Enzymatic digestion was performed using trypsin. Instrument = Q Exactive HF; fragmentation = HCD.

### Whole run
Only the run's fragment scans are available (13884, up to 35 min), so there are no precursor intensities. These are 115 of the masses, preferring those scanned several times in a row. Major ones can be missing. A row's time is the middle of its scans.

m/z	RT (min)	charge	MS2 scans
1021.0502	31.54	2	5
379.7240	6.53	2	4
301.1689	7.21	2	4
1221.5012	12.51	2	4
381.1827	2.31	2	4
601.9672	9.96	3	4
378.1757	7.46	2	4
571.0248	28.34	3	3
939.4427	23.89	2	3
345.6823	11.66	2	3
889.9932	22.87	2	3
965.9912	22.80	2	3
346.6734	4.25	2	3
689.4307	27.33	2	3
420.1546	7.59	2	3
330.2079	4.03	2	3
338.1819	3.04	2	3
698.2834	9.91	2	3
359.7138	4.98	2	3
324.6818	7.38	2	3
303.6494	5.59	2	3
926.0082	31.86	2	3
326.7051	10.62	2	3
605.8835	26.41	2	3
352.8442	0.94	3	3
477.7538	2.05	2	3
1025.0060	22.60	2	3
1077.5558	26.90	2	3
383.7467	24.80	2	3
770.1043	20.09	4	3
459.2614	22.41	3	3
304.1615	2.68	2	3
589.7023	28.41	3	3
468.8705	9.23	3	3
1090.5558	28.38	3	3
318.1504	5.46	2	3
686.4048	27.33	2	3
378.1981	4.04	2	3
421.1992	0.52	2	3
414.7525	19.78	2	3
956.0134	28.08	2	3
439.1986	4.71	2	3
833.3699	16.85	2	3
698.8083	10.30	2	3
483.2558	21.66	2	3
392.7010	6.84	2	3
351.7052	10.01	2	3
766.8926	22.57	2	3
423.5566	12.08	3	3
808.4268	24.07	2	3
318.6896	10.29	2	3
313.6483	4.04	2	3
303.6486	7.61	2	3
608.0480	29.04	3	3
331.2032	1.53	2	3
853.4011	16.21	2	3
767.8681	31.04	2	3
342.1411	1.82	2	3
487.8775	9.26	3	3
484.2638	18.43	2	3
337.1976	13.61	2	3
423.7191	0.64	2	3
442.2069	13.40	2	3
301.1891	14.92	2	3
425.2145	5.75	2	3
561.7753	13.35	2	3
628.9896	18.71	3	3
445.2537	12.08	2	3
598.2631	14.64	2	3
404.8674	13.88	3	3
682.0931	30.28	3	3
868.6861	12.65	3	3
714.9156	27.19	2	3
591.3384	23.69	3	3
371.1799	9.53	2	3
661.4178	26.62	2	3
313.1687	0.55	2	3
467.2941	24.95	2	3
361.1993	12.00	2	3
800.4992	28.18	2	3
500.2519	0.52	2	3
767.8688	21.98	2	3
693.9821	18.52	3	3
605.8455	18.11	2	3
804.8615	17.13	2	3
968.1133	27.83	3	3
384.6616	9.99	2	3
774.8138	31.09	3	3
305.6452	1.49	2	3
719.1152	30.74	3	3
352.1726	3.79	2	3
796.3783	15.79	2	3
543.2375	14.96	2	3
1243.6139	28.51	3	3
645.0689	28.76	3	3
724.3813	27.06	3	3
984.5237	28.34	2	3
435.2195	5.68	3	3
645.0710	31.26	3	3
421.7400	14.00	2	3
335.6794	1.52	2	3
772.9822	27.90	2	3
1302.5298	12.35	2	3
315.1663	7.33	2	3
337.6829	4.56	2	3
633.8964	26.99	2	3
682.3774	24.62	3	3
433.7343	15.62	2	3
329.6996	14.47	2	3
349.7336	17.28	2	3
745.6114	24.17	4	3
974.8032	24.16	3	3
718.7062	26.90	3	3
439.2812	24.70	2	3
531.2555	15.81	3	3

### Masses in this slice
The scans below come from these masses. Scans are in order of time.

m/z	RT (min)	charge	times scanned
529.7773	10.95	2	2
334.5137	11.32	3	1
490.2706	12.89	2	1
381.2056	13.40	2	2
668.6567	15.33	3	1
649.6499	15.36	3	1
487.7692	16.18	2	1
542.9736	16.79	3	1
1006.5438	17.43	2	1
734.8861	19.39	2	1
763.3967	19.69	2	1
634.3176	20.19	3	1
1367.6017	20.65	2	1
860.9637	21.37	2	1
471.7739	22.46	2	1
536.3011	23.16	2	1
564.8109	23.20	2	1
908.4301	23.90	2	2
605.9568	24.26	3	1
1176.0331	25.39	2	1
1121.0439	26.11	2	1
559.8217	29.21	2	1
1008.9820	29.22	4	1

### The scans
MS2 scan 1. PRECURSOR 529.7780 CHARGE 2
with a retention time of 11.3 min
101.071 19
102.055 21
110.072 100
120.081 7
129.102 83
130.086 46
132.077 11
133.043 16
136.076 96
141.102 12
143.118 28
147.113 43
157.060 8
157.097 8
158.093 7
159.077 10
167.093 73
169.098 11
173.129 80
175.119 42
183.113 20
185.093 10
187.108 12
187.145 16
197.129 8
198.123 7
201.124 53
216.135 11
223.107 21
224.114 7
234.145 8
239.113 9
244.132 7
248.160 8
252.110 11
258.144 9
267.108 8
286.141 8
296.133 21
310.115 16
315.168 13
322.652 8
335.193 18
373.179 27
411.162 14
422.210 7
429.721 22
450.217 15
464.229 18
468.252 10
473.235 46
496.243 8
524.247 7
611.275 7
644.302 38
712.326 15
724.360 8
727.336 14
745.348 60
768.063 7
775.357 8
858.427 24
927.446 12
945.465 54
Matched peaks: y(1) +K = 147.113 | y(2) +S = 234.145 | y(3) +T = 335.193 | y(4) +D = 450.217 | y(5) +H[Carbamidomethyl] = 644.302 | y(5)²⁺ = 322.652 | y(6) +T = 745.348 | y(6)²⁺ = 373.179 | y(7) +I = 858.427 | y(7)²⁺ = 429.721 | y(8) +S = 945.465 | y(8)²⁺ = 473.235 | b(2) +IS = 201.124 | b(6) = 724.360 | y(1)-H2O = 129.102 | y(1)-NH3 = 130.086 | y(2)-H2O = 216.135 | y(6)-H2O = 727.336 | y(8)-H2O = 927.446 | y(8)-H2O²⁺ = 464.229 | b(2)-H2O = 183.113 | a(2) = 173.129 | int. TH[Carbamidomethyl] = 296.133 | int. H[Carbamidomethyl]D = 310.115 | int. TH[Carbamidomethyl]D = 411.162 | int. ITH[Carbamidomethyl]D = 524.247 | Imm-H = 110.072
Proposed peptide: ISITH[Carbamidomethyl]DTSK [medium, 75%]

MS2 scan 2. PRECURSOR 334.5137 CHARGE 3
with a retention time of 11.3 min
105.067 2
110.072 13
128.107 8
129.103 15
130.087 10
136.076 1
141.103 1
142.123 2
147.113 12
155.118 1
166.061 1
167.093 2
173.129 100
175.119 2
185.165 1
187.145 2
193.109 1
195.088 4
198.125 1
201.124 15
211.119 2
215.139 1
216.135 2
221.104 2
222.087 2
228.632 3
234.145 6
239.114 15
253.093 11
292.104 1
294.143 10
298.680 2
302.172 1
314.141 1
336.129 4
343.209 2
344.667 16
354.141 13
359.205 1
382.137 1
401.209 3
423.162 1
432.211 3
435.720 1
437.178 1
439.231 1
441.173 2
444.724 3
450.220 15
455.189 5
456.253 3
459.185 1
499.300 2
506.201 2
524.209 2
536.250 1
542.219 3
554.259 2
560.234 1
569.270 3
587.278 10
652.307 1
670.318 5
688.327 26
Matched peaks: y(1) +K = 147.113 | y(2) +S = 234.145 | y(4) +DT = 450.220 | y(5) +H = 587.278 | y(5)²⁺ = 294.143 | y(6) +T = 688.327 | y(6)²⁺ = 344.667 | y(7)²⁺ +I = 401.209 | y(8)²⁺ +S = 444.724 | b(2) +IS = 201.124 | y(1)-H2O = 129.103 | y(1)-NH3 = 130.087 | y(2)-H2O = 216.135 | y(4)-H2O = 432.211 | y(5)-H2O = 569.270 | y(6)-H2O = 670.318 | y(8)-H2O²⁺ = 435.720 | a(2) = 173.129 | int. IT-CO = 187.145 | int. TH-CO = 211.119 | int. IT = 215.139 | int. TH-H2O = 221.104 | int. TH = 239.114 | int. HD = 253.093 | int. SIT = 302.172 | int. THD-H2O = 336.129 | int. THD = 354.141 | int. SITH = 439.231 | int. HDTS = 441.173 | int. THDT = 455.189 | Imm-H = 110.072
Proposed peptide: ISITHDTSK [high, 99%]

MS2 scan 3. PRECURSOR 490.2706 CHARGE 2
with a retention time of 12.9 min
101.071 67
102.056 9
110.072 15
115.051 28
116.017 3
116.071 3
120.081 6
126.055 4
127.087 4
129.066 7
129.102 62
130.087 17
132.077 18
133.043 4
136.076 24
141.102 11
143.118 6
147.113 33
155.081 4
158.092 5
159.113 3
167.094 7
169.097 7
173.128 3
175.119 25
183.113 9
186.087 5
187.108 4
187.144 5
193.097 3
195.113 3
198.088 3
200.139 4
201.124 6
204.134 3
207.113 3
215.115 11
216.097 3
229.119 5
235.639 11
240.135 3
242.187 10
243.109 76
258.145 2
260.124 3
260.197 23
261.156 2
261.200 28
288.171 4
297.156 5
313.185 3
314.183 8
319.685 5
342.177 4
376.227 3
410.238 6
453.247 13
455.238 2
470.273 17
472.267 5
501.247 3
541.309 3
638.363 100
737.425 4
Matched peaks: y(1) +R = 175.119 | y(4) +PPT = 470.273 | y(5) +A = 541.309 | y(6) +P = 638.363 | y(6)²⁺ = 319.685 | y(7) +V = 737.425 | b(2) +GG = 115.051 | b(3) +Q = 243.109 | b(4) +V = 342.177 | y(1)-NH3 = 158.092 | y(4)-NH3 = 453.247 | a(3) = 215.115 | a(4) = 314.183 | Imm-Q = 101.071
Proposed peptide: GGQVPAPPTR [high, 99%]

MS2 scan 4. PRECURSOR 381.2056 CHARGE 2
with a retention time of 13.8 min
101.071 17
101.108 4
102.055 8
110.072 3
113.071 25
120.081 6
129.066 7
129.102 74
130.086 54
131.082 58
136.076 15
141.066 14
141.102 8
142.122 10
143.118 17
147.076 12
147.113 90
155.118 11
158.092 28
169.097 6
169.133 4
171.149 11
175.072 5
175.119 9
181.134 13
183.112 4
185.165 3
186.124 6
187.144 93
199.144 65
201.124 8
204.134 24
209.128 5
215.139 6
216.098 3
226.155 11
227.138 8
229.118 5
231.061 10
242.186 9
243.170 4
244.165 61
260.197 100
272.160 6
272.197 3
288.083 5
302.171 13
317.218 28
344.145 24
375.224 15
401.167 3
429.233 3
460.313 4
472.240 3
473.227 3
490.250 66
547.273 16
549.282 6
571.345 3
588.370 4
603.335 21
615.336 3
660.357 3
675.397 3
Matched peaks: y(1) +K = 147.113 | y(3) +LD = 375.224 | y(4) +D = 490.250 | y(5) +G = 547.273 | y(6) +L = 660.357 | b(2) +TL = 215.139 | b(3) +G = 272.160 | y(1)-H2O = 129.102 | y(1)-NH3 = 130.086 | y(4)-H2O = 472.240 | y(4)-NH3 = 473.227 | a(2) = 187.144 | a(3) = 244.165 | int. DLD = 344.145 | int. GDLD = 401.167 | Imm-K = 101.108
Proposed peptide: TLGDLDK [low, 40%] or TLGDDLK [very low, 25%]
The peaks leave doubt about the order of one residue pair.

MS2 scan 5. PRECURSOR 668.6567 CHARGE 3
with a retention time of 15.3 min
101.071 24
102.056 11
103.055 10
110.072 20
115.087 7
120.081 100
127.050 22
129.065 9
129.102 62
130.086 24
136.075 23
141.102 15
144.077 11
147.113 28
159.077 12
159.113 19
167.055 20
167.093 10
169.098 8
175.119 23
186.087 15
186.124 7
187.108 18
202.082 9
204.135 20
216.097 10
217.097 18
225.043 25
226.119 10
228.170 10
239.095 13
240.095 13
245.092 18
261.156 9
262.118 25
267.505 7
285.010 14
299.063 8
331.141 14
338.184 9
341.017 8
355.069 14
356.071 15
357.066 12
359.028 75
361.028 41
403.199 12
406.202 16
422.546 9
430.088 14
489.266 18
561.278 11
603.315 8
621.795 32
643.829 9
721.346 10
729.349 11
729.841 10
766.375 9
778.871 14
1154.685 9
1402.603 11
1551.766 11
Matched peaks: y(1) +K = 147.113 | y(2) +G = 204.135 | y(5) +PST = 489.266 | y(6) +N = 603.315 | y(7) +Y = 766.375 | y(11)²⁺ = 621.795 | y(13)²⁺ +TN = 729.349 | y(14)²⁺ +V = 778.871 | b(2) +FN = 262.118 | y(1)-H2O = 129.102 | y(1)-NH3 = 130.086 | y(2)-H2O = 186.124 | y(2)-NH3 = 187.108 | b(2)-NH3 = 245.092 | b(3)-H2O = 331.141 | Imm-Q = 101.071 | Imm-H = 110.072 | Imm-F = 120.081 | Imm-Y = 136.075
Proposed peptide: FNSVVTNPQGH[Carbamidomethyl]YNPSTGK [medium, 70%]

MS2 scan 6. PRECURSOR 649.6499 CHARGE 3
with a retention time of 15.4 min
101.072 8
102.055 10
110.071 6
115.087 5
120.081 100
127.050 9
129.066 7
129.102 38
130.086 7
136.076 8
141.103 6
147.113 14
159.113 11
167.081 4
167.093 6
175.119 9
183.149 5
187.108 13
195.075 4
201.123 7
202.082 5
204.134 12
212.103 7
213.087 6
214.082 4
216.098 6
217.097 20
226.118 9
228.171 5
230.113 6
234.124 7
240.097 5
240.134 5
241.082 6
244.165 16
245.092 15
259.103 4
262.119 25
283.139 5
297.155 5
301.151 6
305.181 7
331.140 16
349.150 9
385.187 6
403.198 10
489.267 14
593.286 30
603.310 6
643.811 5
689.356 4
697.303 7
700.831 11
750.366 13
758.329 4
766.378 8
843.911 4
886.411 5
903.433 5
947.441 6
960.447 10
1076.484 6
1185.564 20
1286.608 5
Matched peaks: y(1) +K = 147.113 | y(2) +G = 204.134 | y(3) +T = 305.181 | y(5) +PS = 489.267 | y(6) +N = 603.310 | y(7) +Y = 766.378 | y(8) +H = 903.433 | y(9) +G = 960.447 | y(11) +PQ = 1185.564 | y(11)²⁺ = 593.286 | y(13)²⁺ +TN = 700.831 | y(14)²⁺ +V = 750.366 | b(2) +FN = 262.119 | b(3) +S = 349.150 | y(1)-H2O = 129.102 | y(1)-NH3 = 130.086 | y(2)-NH3 = 187.108 | y(8)-NH3 = 886.411 | b(2)-NH3 = 245.092 | b(3)-H2O = 331.140 | a(2) = 234.124 | int. VT = 201.123 | int. NS = 202.082 | int. NP = 212.103 | int. TN = 216.098 | int. PQ = 226.118 | int. PQG = 283.139 | int. NSV = 301.151 | int. PQGHYN = 697.303 | Imm-Q = 101.072 | Imm-H = 110.071 | Imm-F = 120.081 | Imm-Y = 136.076
Proposed peptide: FNSVVTNPQGHYNPSTGK [high, 98%]

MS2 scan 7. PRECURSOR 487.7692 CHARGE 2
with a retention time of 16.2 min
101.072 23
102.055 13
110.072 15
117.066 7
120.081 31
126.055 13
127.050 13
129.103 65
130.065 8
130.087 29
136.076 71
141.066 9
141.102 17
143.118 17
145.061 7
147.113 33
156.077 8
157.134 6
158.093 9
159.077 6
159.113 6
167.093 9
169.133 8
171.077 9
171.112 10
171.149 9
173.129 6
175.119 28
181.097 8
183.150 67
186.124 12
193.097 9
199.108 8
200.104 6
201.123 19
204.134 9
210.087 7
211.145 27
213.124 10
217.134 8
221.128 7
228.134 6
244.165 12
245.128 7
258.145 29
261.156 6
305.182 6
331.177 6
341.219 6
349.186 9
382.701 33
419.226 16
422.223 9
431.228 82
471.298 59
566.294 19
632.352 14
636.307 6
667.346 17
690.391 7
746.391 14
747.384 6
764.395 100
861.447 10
Matched peaks: y(1) +K = 147.113 | y(3) +GT = 305.182 | y(5) +GG = 419.226 | y(6) +F = 566.294 | y(7) +T = 667.346 | y(8) +P = 764.395 | y(8)²⁺ = 382.701 | y(9) +P = 861.447 | y(9)²⁺ = 431.228 | b(2) +LP = 211.145 | y(1)-H2O = 129.103 | y(1)-NH3 = 130.087 | y(8)-H2O = 746.391 | y(9)-H2O²⁺ = 422.223 | a(2) = 183.150 | int. GT-H2O = 141.066 | int. GT = 159.077 | int. PT-CO = 171.112 | int. PT-H2O = 181.097 | int. PT = 199.108 | Imm-F = 120.081
Proposed peptide: LPPTFGGGTK [high, 98%]

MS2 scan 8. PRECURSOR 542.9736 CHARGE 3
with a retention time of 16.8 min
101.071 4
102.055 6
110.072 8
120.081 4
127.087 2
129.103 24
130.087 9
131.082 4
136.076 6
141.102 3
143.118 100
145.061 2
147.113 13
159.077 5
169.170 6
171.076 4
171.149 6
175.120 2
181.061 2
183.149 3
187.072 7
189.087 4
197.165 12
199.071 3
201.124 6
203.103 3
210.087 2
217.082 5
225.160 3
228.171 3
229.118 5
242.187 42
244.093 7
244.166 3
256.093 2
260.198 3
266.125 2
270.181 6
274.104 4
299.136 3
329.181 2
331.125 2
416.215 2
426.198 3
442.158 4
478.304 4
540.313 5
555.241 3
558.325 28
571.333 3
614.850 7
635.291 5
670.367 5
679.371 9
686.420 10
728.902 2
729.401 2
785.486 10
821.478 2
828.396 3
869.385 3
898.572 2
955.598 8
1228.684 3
Matched peaks: y(1) +K = 147.113 | y(2) +L = 260.198 | y(6) = 558.325 | y(7) +K = 686.420 | y(8) +V = 785.486 | y(9) +L = 898.572 | y(10) +G = 955.598 | y(10)²⁺ = 478.304 | y(12)²⁺ +GE = 571.333 | y(13) +S = 1228.684 | y(13)²⁺ = 614.850 | y(14)²⁺ +E = 679.371 | y(15)²⁺ +V = 728.902 | b(2) +[Carbamidomethyl]-LV = 270.181 | y(1)-H2O = 129.103 | y(1)-NH3 = 130.087 | y(6)-H2O = 540.313 | y(14)-H2O²⁺ = 670.367 | a(1) = 143.118 | a(2) = 242.187 | int. SG = 145.061 | int. GE-CO = 159.077 | int. GE = 187.072 | int. ES-CO = 189.087 | int. ES-H2O = 199.071 | int. SL = 201.124 | int. ES = 217.082 | int. VK = 228.171 | int. VE = 229.118 | int. GEG = 244.093 | int. ESG-H2O = 256.093 | int. ESG = 274.104 | int. PGGS = 299.136 | int. SGEG = 331.125 | Imm-E = 102.055 | y(15)²⁺ iso1 = 729.401
Proposed peptide: [Carbamidomethyl]-LVESGEGLVKPGGSLK [fairly high, 85%]

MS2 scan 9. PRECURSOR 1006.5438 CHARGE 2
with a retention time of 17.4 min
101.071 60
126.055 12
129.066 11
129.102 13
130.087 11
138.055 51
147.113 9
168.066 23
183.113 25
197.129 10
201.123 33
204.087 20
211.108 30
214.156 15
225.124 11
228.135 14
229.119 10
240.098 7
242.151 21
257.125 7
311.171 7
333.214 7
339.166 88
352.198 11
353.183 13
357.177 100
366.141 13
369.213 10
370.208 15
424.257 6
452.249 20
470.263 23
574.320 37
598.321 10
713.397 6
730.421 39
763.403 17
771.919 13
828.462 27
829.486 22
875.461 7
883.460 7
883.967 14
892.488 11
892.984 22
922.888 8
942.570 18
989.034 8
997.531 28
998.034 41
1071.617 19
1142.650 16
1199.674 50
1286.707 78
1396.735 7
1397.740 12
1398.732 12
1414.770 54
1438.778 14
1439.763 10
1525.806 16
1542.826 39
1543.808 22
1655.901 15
Matched peaks: y(1) +K = 147.113 | y(3) +SV = 333.214 | y(6) +PGS = 574.320 | y(7) +R = 730.421 | y(8) +V = 829.486 | y(9) +L = 942.570 | y(10) +E = 1071.617 | y(11) +A = 1142.650 | y(12) +G = 1199.674 | y(13) +S = 1286.707 | y(14) +Q = 1414.770 | y(15) +Q = 1542.826 | y(15)²⁺ = 771.919 | y(16) +L = 1655.901 | y(16)²⁺ = 828.462 | y(17)²⁺ +Q = 892.488 | b(2) +Q[Deamidated]V = 229.119 | b(3) +Q = 357.177 | b(4) +L = 470.263 | b(5) +Q = 598.321 | b(13) = 1438.778 | y(1)-H2O = 129.102 | y(1)-NH3 = 130.087 | y(7)-NH3 = 713.397 | y(14)-NH3 = 1397.740 | y(15)-NH3 = 1525.806 | y(15)-NH3²⁺ = 763.403 | b(2)-H2O = 211.108 | b(3)-H2O = 339.166 | b(4)-H2O = 452.249 | a(2) = 201.123 | p-H2O²⁺ = 997.531 | p-NH3²⁺ = 998.034 | int. GA = 129.066 | int. QL-CO = 214.156 | int. VQ = 228.135 | int. QL = 242.151 | int. QQ = 257.125 | int. QLQ = 370.208 | Imm-Q = 101.071 | y(17)²⁺ iso1 = 892.984 | y(14)-NH3 iso1 = 1398.732
Proposed peptide: Q[Deamidated]VQLQQSGAELVRPGSSVK [high, 98%]

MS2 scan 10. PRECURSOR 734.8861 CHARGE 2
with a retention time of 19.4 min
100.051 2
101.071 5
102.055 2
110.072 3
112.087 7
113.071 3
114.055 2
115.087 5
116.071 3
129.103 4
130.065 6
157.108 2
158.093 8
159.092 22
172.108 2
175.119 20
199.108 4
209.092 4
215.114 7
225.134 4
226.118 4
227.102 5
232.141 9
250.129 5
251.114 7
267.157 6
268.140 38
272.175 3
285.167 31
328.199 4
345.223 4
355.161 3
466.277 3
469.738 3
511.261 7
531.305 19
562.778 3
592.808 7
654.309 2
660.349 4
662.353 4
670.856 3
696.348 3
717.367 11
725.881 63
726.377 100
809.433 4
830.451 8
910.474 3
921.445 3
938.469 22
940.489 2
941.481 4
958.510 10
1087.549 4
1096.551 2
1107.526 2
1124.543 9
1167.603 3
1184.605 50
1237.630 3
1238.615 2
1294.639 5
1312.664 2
Matched peaks: y(1) +R = 175.119 | y(2) +G = 232.141 | y(3) +I = 345.223 | y(4) +W = 531.305 | y(5) +E = 660.349 | y(7) +GL = 830.451 | y(8) +Q = 958.510 | y(9) +E = 1087.549 | y(10) +P = 1184.605 | y(10)²⁺ = 592.808 | y(11)²⁺ +R = 670.856 | b(2) +QR = 285.167 | b(4) +PE = 511.261 | b(6) +QG = 696.348 | b(7) +L = 809.433 | b(8) +E = 938.469 | b(8)²⁺ = 469.738 | b(9) +W = 1124.543 | b(9)²⁺ = 562.778 | b(10) +I = 1237.630 | y(1)-H2O = 157.108 | y(1)-NH3 = 158.093 | y(2)-NH3 = 215.114 | y(3)-NH3 = 328.199 | y(8)-H2O = 940.489 | y(8)-NH3 = 941.481 | b(2)-H2O = 267.157 | b(2)-NH3 = 268.140 | b(8)-NH3 = 921.445 | b(9)-NH3 = 1107.526 | a(1) = 101.071 | a(8) = 910.474 | a(9) = 1096.551 | p-H2O²⁺ = 725.881 | p-NH3²⁺ = 726.377 | int. PE-CO = 199.108 | int. PE-H2O = 209.092 | int. PE = 227.102 | int. PEQ = 355.161 | int. PEQGLE = 654.309 | Imm-E = 102.055 | Imm-R-NH3 = 112.087 | Imm-W = 159.092
Proposed peptide: QRPEQGLEWIGR [high, 99%]

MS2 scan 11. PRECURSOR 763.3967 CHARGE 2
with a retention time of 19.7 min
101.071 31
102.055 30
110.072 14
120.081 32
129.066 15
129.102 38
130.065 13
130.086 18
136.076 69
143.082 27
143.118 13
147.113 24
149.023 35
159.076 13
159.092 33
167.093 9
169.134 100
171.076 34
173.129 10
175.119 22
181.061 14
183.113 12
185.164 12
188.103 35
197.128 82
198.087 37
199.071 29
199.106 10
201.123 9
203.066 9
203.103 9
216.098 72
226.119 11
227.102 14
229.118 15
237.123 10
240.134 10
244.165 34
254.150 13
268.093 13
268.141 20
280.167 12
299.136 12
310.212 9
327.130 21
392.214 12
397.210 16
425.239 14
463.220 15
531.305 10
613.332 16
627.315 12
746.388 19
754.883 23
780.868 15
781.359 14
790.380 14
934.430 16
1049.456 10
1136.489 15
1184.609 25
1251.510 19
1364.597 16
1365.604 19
Matched peaks: y(1) +R = 175.119 | y(4) +WIG = 531.305 | y(10) = 1184.609 | p-NH3²⁺ = 754.883 | Imm-Q = 101.071 | Imm-E = 102.055 | Imm-W = 159.092
Proposed peptide: [Carbamidomethyl]-QRPEQGLEWIGR [very low, 25%]

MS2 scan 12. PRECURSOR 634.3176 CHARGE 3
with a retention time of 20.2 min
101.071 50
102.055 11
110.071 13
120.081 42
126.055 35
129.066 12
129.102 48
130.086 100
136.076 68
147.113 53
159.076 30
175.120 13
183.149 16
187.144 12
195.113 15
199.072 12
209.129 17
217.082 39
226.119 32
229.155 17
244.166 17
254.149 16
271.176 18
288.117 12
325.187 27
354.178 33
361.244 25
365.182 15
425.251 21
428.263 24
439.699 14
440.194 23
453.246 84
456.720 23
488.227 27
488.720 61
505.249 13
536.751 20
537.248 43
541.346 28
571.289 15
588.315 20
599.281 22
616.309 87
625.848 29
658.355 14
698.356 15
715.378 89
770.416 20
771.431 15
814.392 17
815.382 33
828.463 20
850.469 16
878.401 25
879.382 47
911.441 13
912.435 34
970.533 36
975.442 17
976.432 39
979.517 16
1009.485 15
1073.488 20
Matched peaks: y(1) +K = 147.113 | y(7) = 879.382 | y(7)²⁺ = 440.194 | y(8) +P = 976.432 | y(8)²⁺ = 488.720 | y(9) +P = 1073.488 | y(9)²⁺ = 537.248 | b(1) +[Carbamidomethyl]-A = 129.066 | b(2) +P = 226.119 | b(3) +Q = 354.178 | b(4) +V = 453.246 | b(5) +Y = 616.309 | b(6) +V = 715.378 | b(7) +L = 828.463 | y(1)-H2O = 129.102 | y(1)-NH3 = 130.086 | y(7)-CH4SO = 815.382 | y(8)-CH4SO = 912.435 | y(8)-CH4SO²⁺ = 456.720 | y(9)-CH4SO = 1009.485 | y(9)-CH4SO²⁺ = 505.249 | b(5)-NH3 = 599.281 | b(6)-NH3 = 698.356 | a(1) = 101.071 | a(4) = 425.251 | a(5) = 588.315 | int. PP = 195.113 | int. PQV = 325.187 | Imm-E = 102.055 | Imm-Y = 136.076
Proposed peptide: [Carbamidomethyl]-APQVYVLPPPEEEM[Oxidation]TK [medium, 80%]

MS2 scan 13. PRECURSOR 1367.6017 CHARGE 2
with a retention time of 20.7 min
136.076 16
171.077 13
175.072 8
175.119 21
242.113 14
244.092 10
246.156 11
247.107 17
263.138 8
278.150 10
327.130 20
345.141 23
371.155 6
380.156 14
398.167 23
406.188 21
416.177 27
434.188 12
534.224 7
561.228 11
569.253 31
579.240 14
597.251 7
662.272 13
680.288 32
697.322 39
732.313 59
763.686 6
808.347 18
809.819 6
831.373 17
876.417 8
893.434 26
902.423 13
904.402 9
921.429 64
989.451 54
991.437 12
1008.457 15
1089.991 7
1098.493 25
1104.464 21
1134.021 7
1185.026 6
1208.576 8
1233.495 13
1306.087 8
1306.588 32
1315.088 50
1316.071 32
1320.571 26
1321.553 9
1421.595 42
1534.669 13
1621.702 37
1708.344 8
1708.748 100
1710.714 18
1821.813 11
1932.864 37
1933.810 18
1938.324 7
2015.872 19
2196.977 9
Matched peaks: y(1) +R = 175.119 | y(2) +A = 246.156 | y(3) +C[Carbamidomethyl] = 406.188 | y(4) +Y = 569.253 | y(5) +Y = 732.313 | y(7) +AV = 902.423 | y(8) +S = 989.451 | b(2) +SS = 175.072 | b(5) +STA = 434.188 | b(6) +Y = 597.251 | y(23)-NH3²⁺ = 1315.088 | b(3)-H2O = 244.092 | b(4)-H2O = 345.141 | b(5)-H2O = 416.177 | b(6)-H2O = 579.240 | Imm-Y = 136.076
Proposed peptide: SSSTAYMELRSLTSDDSAVYYC[Carbamidomethyl]AR via the M+1 peak [fairly high, 90%]

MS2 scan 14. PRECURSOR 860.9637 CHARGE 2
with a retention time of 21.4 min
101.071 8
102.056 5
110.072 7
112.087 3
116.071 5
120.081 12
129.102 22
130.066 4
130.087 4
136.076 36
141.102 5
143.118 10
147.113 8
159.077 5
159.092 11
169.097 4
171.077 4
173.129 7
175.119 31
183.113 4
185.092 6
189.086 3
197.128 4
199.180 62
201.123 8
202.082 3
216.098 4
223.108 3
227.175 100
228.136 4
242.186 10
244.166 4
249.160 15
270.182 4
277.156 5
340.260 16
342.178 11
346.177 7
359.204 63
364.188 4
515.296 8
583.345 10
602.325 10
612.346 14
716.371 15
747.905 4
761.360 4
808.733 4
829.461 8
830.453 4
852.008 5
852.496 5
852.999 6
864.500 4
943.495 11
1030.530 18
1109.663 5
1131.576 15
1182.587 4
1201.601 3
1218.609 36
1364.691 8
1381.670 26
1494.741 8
Matched peaks: y(1) +R = 175.119 | y(3) +PS = 359.204 | y(5) +GV = 515.296 | y(6) +S = 602.325 | y(7) +N = 716.371 | y(9) +NL = 943.495 | y(10) +S = 1030.530 | y(11) +T = 1131.576 | y(12) +S = 1218.609 | y(13) +Y = 1381.670 | b(2) +LL = 227.175 | b(3) +I = 340.260 | y(3)-NH3 = 342.178 | a(2) = 199.180 | int. ST-H2O = 171.077 | int. PS = 185.092 | int. ST = 189.086 | int. VP = 197.128 | int. SN = 202.082 | int. NL = 228.136 | int. IY-CO = 249.160 | int. IY = 277.156 | int. IYS-H2O = 346.177 | int. IYS = 364.188 | Imm-R-NH3 = 112.087 | Imm-Y = 136.076
Proposed peptide: LLIYSTSNLNSGVPSR [high, 99%]

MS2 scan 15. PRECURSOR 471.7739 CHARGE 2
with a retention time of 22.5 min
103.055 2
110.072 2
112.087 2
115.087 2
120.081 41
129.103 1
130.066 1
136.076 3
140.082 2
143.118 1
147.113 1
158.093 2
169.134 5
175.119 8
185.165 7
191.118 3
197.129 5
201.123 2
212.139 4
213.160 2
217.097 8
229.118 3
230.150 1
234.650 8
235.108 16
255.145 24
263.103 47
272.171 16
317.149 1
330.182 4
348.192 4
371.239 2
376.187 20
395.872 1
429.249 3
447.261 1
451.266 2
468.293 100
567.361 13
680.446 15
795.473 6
Matched peaks: y(1) +R = 175.119 | y(2) +P = 272.171 | y(3) +V = 371.239 | y(4) +P = 468.293 | y(4)²⁺ = 234.650 | y(5) +V = 567.361 | y(6) +L = 680.446 | y(7) +D = 795.473 | b(2) +FD = 263.103 | b(3) +L = 376.187 | y(1)-NH3 = 158.093 | y(2)-NH3 = 255.145 | y(4)-NH3 = 451.266 | a(2) = 235.108 | a(3) = 348.192 | int. VP-CO = 169.134 | int. LV-CO = 185.165 | int. VP = 197.129 | int. DL-CO = 201.123 | int. LV = 213.160 | int. DL = 229.118 | Imm-R-NH3 = 112.087 | Imm-F = 120.081
Proposed peptide: FDLVPVPR [high, 99%]

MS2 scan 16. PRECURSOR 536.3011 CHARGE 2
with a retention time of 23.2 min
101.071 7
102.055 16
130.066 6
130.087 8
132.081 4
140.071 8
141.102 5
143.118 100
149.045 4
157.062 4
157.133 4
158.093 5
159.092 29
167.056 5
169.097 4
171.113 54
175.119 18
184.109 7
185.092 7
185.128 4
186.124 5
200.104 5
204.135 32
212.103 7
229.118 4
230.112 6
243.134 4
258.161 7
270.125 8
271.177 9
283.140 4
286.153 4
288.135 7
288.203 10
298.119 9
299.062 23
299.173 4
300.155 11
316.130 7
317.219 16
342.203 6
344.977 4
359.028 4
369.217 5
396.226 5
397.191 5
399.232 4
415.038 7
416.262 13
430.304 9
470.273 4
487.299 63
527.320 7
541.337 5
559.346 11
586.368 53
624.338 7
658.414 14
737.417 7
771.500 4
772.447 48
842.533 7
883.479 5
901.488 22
Matched peaks: y(1) +R = 175.119 | y(2) +I = 288.203 | y(3) +Q = 416.262 | y(4) +A = 487.299 | y(5) +V = 586.368 | y(6) +W = 772.447 | y(7) +E = 901.488 | b(2) +GL = 171.113 | b(3) +E = 300.155 | y(1)-NH3 = 158.093 | y(2)-NH3 = 271.177 | y(3)-NH3 = 399.232 | y(4)-NH3 = 470.273 | y(7)-H2O = 883.479 | a(2) = 143.118 | int. AQ = 200.104 | int. LE = 243.134 | int. WV-CO = 258.161 | int. WV = 286.153 | int. EW-CO = 288.135 | int. EW-H2O = 298.119 | int. VAQ = 299.173 | int. EW = 316.130 | Imm-Q = 101.071 | Imm-E = 102.055 | Imm-W = 159.092
Proposed peptide: GLEWVAQIR [high, 99%]

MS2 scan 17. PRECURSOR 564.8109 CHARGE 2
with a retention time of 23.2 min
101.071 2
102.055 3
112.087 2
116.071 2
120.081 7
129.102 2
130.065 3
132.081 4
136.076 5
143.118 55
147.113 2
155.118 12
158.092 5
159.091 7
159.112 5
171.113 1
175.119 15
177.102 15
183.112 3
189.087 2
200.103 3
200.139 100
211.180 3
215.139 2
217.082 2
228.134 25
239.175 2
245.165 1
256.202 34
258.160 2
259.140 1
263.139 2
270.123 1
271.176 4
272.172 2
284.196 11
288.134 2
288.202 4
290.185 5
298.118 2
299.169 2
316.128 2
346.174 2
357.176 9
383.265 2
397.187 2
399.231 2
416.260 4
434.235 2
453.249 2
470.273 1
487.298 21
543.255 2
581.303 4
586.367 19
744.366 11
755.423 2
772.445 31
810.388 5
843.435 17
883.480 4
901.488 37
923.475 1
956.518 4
Relative to scan 16, this peptide measures about 57.02 Da heavier. Recurring here: scan 16's y(1), y(2), y(3), y(4), y(5), y(6) and y(7). Moved by the same mass: that scan's b(2) to 228.134, b(3) to 357.176.
Matched peaks: y(1) +R = 175.119 | y(2) +I = 288.202 | y(3) +Q = 416.260 | y(4) +A = 487.298 | y(5) +V = 586.367 | y(6) +W = 772.445 | y(7) +E = 901.488 | b(2) +[Carbamidomethyl]-GL = 228.134 | b(3) +E = 357.176 | b(4) +W = 543.255 | y(1)-NH3 = 158.092 | y(2)-NH3 = 271.176 | y(3)-NH3 = 399.231 | y(4)-NH3 = 470.273 | y(6)-NH3 = 755.423 | y(7)-H2O = 883.480 | a(2) = 200.139 | int. VA-CO = 143.118 | int. VA = 171.113 | int. AQ = 200.103 | int. EW-CO = 288.134 | int. EW-H2O = 298.118 | int. VAQ = 299.169 | int. EW = 316.128 | Imm-Q = 101.071 | Imm-E = 102.055 | Imm-R-NH3 = 112.087 | Imm-W = 159.091
Proposed peptide: [Carbamidomethyl]-GLEWVAQIR [medium, 70%]

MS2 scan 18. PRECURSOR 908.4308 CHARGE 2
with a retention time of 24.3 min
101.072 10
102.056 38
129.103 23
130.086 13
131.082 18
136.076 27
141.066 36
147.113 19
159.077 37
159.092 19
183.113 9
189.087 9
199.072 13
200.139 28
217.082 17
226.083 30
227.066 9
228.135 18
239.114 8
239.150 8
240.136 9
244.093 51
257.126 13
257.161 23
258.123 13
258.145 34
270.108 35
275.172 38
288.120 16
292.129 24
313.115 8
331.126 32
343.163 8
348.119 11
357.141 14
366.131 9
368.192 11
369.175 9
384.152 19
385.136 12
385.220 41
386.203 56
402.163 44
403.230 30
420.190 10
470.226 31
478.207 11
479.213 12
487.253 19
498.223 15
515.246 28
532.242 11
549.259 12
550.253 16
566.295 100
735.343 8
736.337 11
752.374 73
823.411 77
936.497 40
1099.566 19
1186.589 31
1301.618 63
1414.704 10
Matched peaks: y(1) +K = 147.113 | y(2) +Q = 275.172 | y(3) +Q = 403.230 | y(4) +Y = 566.295 | y(5) +W = 752.374 | y(6) +A = 823.411 | y(7) +L = 936.497 | y(8) +Y = 1099.566 | y(9) +S = 1186.589 | y(10) +D = 1301.618 | y(11) +I = 1414.704 | b(2) +AS = 159.077 | b(3) +E = 288.120 | b(4) +N = 402.163 | b(5) +I = 515.246 | y(1)-H2O = 129.103 | y(1)-NH3 = 130.086 | y(2)-H2O = 257.161 | y(2)-NH3 = 258.145 | y(3)-H2O = 385.220 | y(3)-NH3 = 386.203 | y(5)-NH3 = 735.343 | b(2)-H2O = 141.066 | b(3)-H2O = 270.108 | b(4)-H2O = 384.152 | b(4)-NH3 = 385.136 | b(5)-NH3 = 498.223 | a(2) = 131.082 | a(5) = 487.253 | int. SE-CO = 189.087 | int. SE-H2O = 199.072 | int. NI-CO = 200.139 | int. SE = 217.082 | int. EN-H2O = 226.083 | int. NI = 228.135 | int. EN = 244.093 | int. QQ = 257.126 | int. AW = 258.123 | int. YQ = 292.129 | int. SEN-H2O = 313.115 | int. SEN = 331.126 | int. NID = 343.163 | int. DSY-H2O = 348.119 | int. DSY = 366.131 | int. YQQ = 420.190 | int. WYQ = 478.207 | int. IDSY = 479.213 | Imm-Q = 101.072 | Imm-E = 102.056 | Imm-Y = 136.076 | Imm-W = 159.092
Proposed peptide: ASENIDSYLAWYQQK [medium, 75%]

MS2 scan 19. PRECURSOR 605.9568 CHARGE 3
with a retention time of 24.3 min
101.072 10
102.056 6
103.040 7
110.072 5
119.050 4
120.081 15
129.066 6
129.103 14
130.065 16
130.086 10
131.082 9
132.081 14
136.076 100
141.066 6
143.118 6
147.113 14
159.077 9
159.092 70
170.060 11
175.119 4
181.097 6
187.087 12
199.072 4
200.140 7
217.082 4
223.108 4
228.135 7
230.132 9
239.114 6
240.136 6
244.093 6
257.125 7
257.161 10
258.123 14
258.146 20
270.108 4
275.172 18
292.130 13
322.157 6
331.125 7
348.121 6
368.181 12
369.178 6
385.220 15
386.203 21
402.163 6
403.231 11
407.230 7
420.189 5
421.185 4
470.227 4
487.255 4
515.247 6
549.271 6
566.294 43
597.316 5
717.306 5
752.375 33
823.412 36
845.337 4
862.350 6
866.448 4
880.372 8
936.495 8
Matched peaks: y(1) +K = 147.113 | y(2) +Q = 275.172 | y(3) +Q = 403.231 | y(4) +Y = 566.294 | y(5) +W = 752.375 | y(6) +A = 823.412 | y(7) +L = 936.495 | b(2) +AS = 159.077 | b(4) +EN = 402.163 | b(5) +I = 515.247 | b(7) +DS = 717.306 | b(8) +Y = 880.372 | y(1)-H2O = 129.103 | y(1)-NH3 = 130.086 | y(2)-H2O = 257.161 | y(2)-NH3 = 258.146 | y(3)-H2O = 385.220 | y(3)-NH3 = 386.203 | y(4)-NH3 = 549.271 | y(5)-NH3²⁺ = 368.181 | b(2)-H2O = 141.066 | b(3)-H2O = 270.108 | a(2) = 131.082 | a(5) = 487.255 | int. SE-H2O = 199.072 | int. NI-CO = 200.140 | int. SE = 217.082 | int. NI = 228.135 | int. AW-CO = 230.132 | int. EN = 244.093 | int. QQ = 257.125 | int. AW = 258.123 | int. YQ = 292.130 | int. SEN = 331.125 | int. YQQ = 420.189 | int. AWY = 421.185 | Imm-Q = 101.072 | Imm-E = 102.056 | Imm-Y = 136.076 | Imm-W = 159.092
Proposed peptide: ASENIDSYLAWYQQK [medium, 75%]

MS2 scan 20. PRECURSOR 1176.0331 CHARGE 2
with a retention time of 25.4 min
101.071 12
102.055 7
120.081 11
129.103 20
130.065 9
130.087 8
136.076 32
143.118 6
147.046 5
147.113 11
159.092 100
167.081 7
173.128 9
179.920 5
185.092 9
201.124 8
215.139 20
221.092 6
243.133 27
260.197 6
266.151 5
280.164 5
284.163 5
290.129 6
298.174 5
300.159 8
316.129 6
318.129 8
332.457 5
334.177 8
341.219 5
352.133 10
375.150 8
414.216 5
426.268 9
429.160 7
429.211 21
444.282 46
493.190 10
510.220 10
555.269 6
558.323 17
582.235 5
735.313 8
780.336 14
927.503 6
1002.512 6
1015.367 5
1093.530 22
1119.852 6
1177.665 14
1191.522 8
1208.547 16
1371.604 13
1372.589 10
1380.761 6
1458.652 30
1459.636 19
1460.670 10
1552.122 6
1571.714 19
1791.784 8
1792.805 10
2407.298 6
Matched peaks: y(1) +K = 147.113 | y(2) +L = 260.197 | y(4) +PS = 444.282 | y(5) +N = 558.323 | y(10) = 1093.530 | y(11) +D = 1208.547 | y(12) +Y = 1371.604 | y(13) +S = 1458.652 | y(14) +I = 1571.714 | y(16) +GY = 1791.784 | b(2) +LE = 243.133 | b(3) +W = 429.211 | b(6) +MGY = 780.336 | y(1)-H2O = 129.103 | y(1)-NH3 = 130.087 | y(4)-H2O = 426.268 | y(11)-NH3 = 1191.522 | a(2) = 215.139 | int. PS-H2O = 167.081 | int. IS-CO = 173.128 | int. PS = 185.092 | int. IS = 201.124 | int. GY = 221.092 | int. PSL-H2O = 280.164 | int. WM-CO = 290.129 | int. PSL = 298.174 | int. EW = 316.129 | int. WM = 318.129 | int. GYI = 334.177 | int. MGY = 352.133 | int. WMG = 375.150 | Imm-E = 102.055 | Imm-Y = 136.076 | Imm-W = 159.092
Proposed peptide: LEWMGYISYDGSNNYNPSLK [high, 99%]

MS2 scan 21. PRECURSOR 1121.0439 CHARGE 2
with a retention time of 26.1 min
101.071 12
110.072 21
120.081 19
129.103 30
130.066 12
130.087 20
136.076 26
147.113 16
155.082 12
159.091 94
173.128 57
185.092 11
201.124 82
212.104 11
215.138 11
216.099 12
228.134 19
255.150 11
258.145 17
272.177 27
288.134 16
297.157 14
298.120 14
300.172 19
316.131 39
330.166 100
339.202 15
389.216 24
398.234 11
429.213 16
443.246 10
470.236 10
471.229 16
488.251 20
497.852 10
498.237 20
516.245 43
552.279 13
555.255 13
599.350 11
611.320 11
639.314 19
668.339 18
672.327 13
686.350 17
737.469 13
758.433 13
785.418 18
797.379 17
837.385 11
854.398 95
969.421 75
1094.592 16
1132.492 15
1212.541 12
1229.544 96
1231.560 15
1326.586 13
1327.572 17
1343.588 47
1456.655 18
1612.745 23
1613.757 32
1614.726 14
Matched peaks: y(1) +K = 147.113 | y(3) +NQ = 389.216 | y(4) +Y = 552.279 | y(5) +S = 639.314 | y(7) +GT = 797.379 | y(8) +G = 854.398 | y(9) +N[Deamidated] = 969.421 | y(10) +Y = 1132.492 | y(11) +P = 1229.544 | y(12) +N = 1343.588 | b(2) +SL = 201.124 | b(3) +E = 330.166 | b(4) +W = 516.245 | b(6) +IG = 686.350 | b(7) +V = 785.418 | y(1)-H2O = 129.103 | y(1)-NH3 = 130.087 | y(2)-NH3 = 258.145 | b(4)-H2O = 498.237 | b(5)-H2O = 611.320 | b(6)-H2O = 668.339 | a(2) = 173.128 | a(4) = 488.251 | int. NP = 212.104 | int. GGT = 216.099 | int. IN = 228.134 | int. WI-CO = 272.177 | int. EW-CO = 288.134 | int. EW-H2O = 298.120 | int. WI = 300.172 | int. EW = 316.131 | int. LEW = 429.213 | Imm-Q = 101.071 | Imm-Y = 136.076 | Imm-W = 159.091
Proposed peptide: SLEWIGVINPYN[Deamidated]GGTSYNQK [high, 99%]

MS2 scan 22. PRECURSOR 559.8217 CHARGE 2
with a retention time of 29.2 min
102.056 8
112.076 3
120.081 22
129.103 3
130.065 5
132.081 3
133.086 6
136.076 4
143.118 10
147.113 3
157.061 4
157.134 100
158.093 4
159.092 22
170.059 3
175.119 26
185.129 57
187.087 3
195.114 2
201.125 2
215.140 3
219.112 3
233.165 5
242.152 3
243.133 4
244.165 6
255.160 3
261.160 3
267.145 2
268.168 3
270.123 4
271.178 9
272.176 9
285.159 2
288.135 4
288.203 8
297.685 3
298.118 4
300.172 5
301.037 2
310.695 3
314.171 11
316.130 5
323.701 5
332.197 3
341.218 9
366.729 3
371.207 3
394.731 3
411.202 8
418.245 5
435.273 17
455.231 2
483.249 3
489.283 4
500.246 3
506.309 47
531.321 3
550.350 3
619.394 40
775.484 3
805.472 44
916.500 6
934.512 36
Matched peaks: y(1) +R = 175.119 | y(2) +I = 288.203 | y(3) +F = 435.273 | y(4) +A = 506.309 | y(5) +L = 619.394 | y(6) +W = 805.472 | y(7) +E = 934.512 | b(2) +AL = 185.129 | b(3) +E = 314.171 | b(4) +W = 500.246 | y(1)-NH3 = 158.093 | y(2)-NH3 = 271.178 | y(3)-NH3 = 418.245 | y(4)-NH3 = 489.283 | y(6)-NH3²⁺ = 394.731 | y(7)-H2O = 916.500 | a(2) = 157.134 | int. LE-CO = 215.140 | int. AF = 219.112 | int. FI-CO = 233.165 | int. LE = 243.133 | int. FI = 261.160 | int. WL-CO = 272.176 | int. EW-CO = 288.135 | int. EW-H2O = 298.118 | int. WL = 300.172 | int. EW = 316.130 | int. LAF = 332.197 | int. WLA = 371.207 | Imm-E = 102.056 | Imm-F = 120.081 | Imm-W = 159.092
Proposed peptide: ALEWLAFIR [medium, 75%]

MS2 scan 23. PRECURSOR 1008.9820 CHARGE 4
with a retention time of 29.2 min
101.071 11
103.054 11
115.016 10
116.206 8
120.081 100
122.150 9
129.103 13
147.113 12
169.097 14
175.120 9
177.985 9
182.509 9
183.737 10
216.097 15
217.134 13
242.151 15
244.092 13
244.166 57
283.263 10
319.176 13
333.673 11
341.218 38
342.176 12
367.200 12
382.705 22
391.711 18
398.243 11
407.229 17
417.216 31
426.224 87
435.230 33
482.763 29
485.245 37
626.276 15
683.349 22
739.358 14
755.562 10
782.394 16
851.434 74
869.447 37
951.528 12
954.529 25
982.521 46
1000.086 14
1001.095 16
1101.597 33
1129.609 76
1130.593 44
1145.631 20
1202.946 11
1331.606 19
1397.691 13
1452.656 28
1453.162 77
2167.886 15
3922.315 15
Matched peaks: no assignments
Proposed peptide: unassigned

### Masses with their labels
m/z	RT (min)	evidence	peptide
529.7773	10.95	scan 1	ISITH[Carbamidomethyl]DTSK (uncertain)
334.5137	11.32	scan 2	ISITHDTSK
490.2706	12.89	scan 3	GGQVPAPPTR
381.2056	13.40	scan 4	TLGDLDK (only a guess)
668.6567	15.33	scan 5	FNSVVTNPQGH[Carbamidomethyl]YNPSTGK (uncertain)
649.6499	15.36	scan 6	FNSVVTNPQGHYNPSTGK
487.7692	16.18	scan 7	LPPTFGGGTK
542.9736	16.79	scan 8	[Carbamidomethyl]-LVESGEGLVKPGGSLK
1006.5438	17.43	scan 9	Q[Deamidated]VQLQQSGAELVRPGSSVK
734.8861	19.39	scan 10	QRPEQGLEWIGR
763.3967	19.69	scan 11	[Carbamidomethyl]-QRPEQGLEWIGR (only a guess)
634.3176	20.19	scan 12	[Carbamidomethyl]-APQVYVLPPPEEEM[Oxidation]TK (uncertain)
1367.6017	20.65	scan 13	SSSTAYMELRSLTSDDSAVYYC[Carbamidomethyl]AR via the M+1 peak
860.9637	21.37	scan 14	LLIYSTSNLNSGVPSR
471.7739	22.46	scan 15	FDLVPVPR
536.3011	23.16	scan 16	GLEWVAQIR
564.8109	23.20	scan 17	[Carbamidomethyl]-GLEWVAQIR (uncertain)
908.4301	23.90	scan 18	ASENIDSYLAWYQQK (uncertain)
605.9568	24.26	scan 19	ASENIDSYLAWYQQK (uncertain)
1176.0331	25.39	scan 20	LEWMGYISYDGSNNYNPSLK
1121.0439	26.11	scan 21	SLEWIGVINPYN[Deamidated]GGTSYNQK
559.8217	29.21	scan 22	ALEWLAFIR (uncertain)
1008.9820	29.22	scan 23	not assigned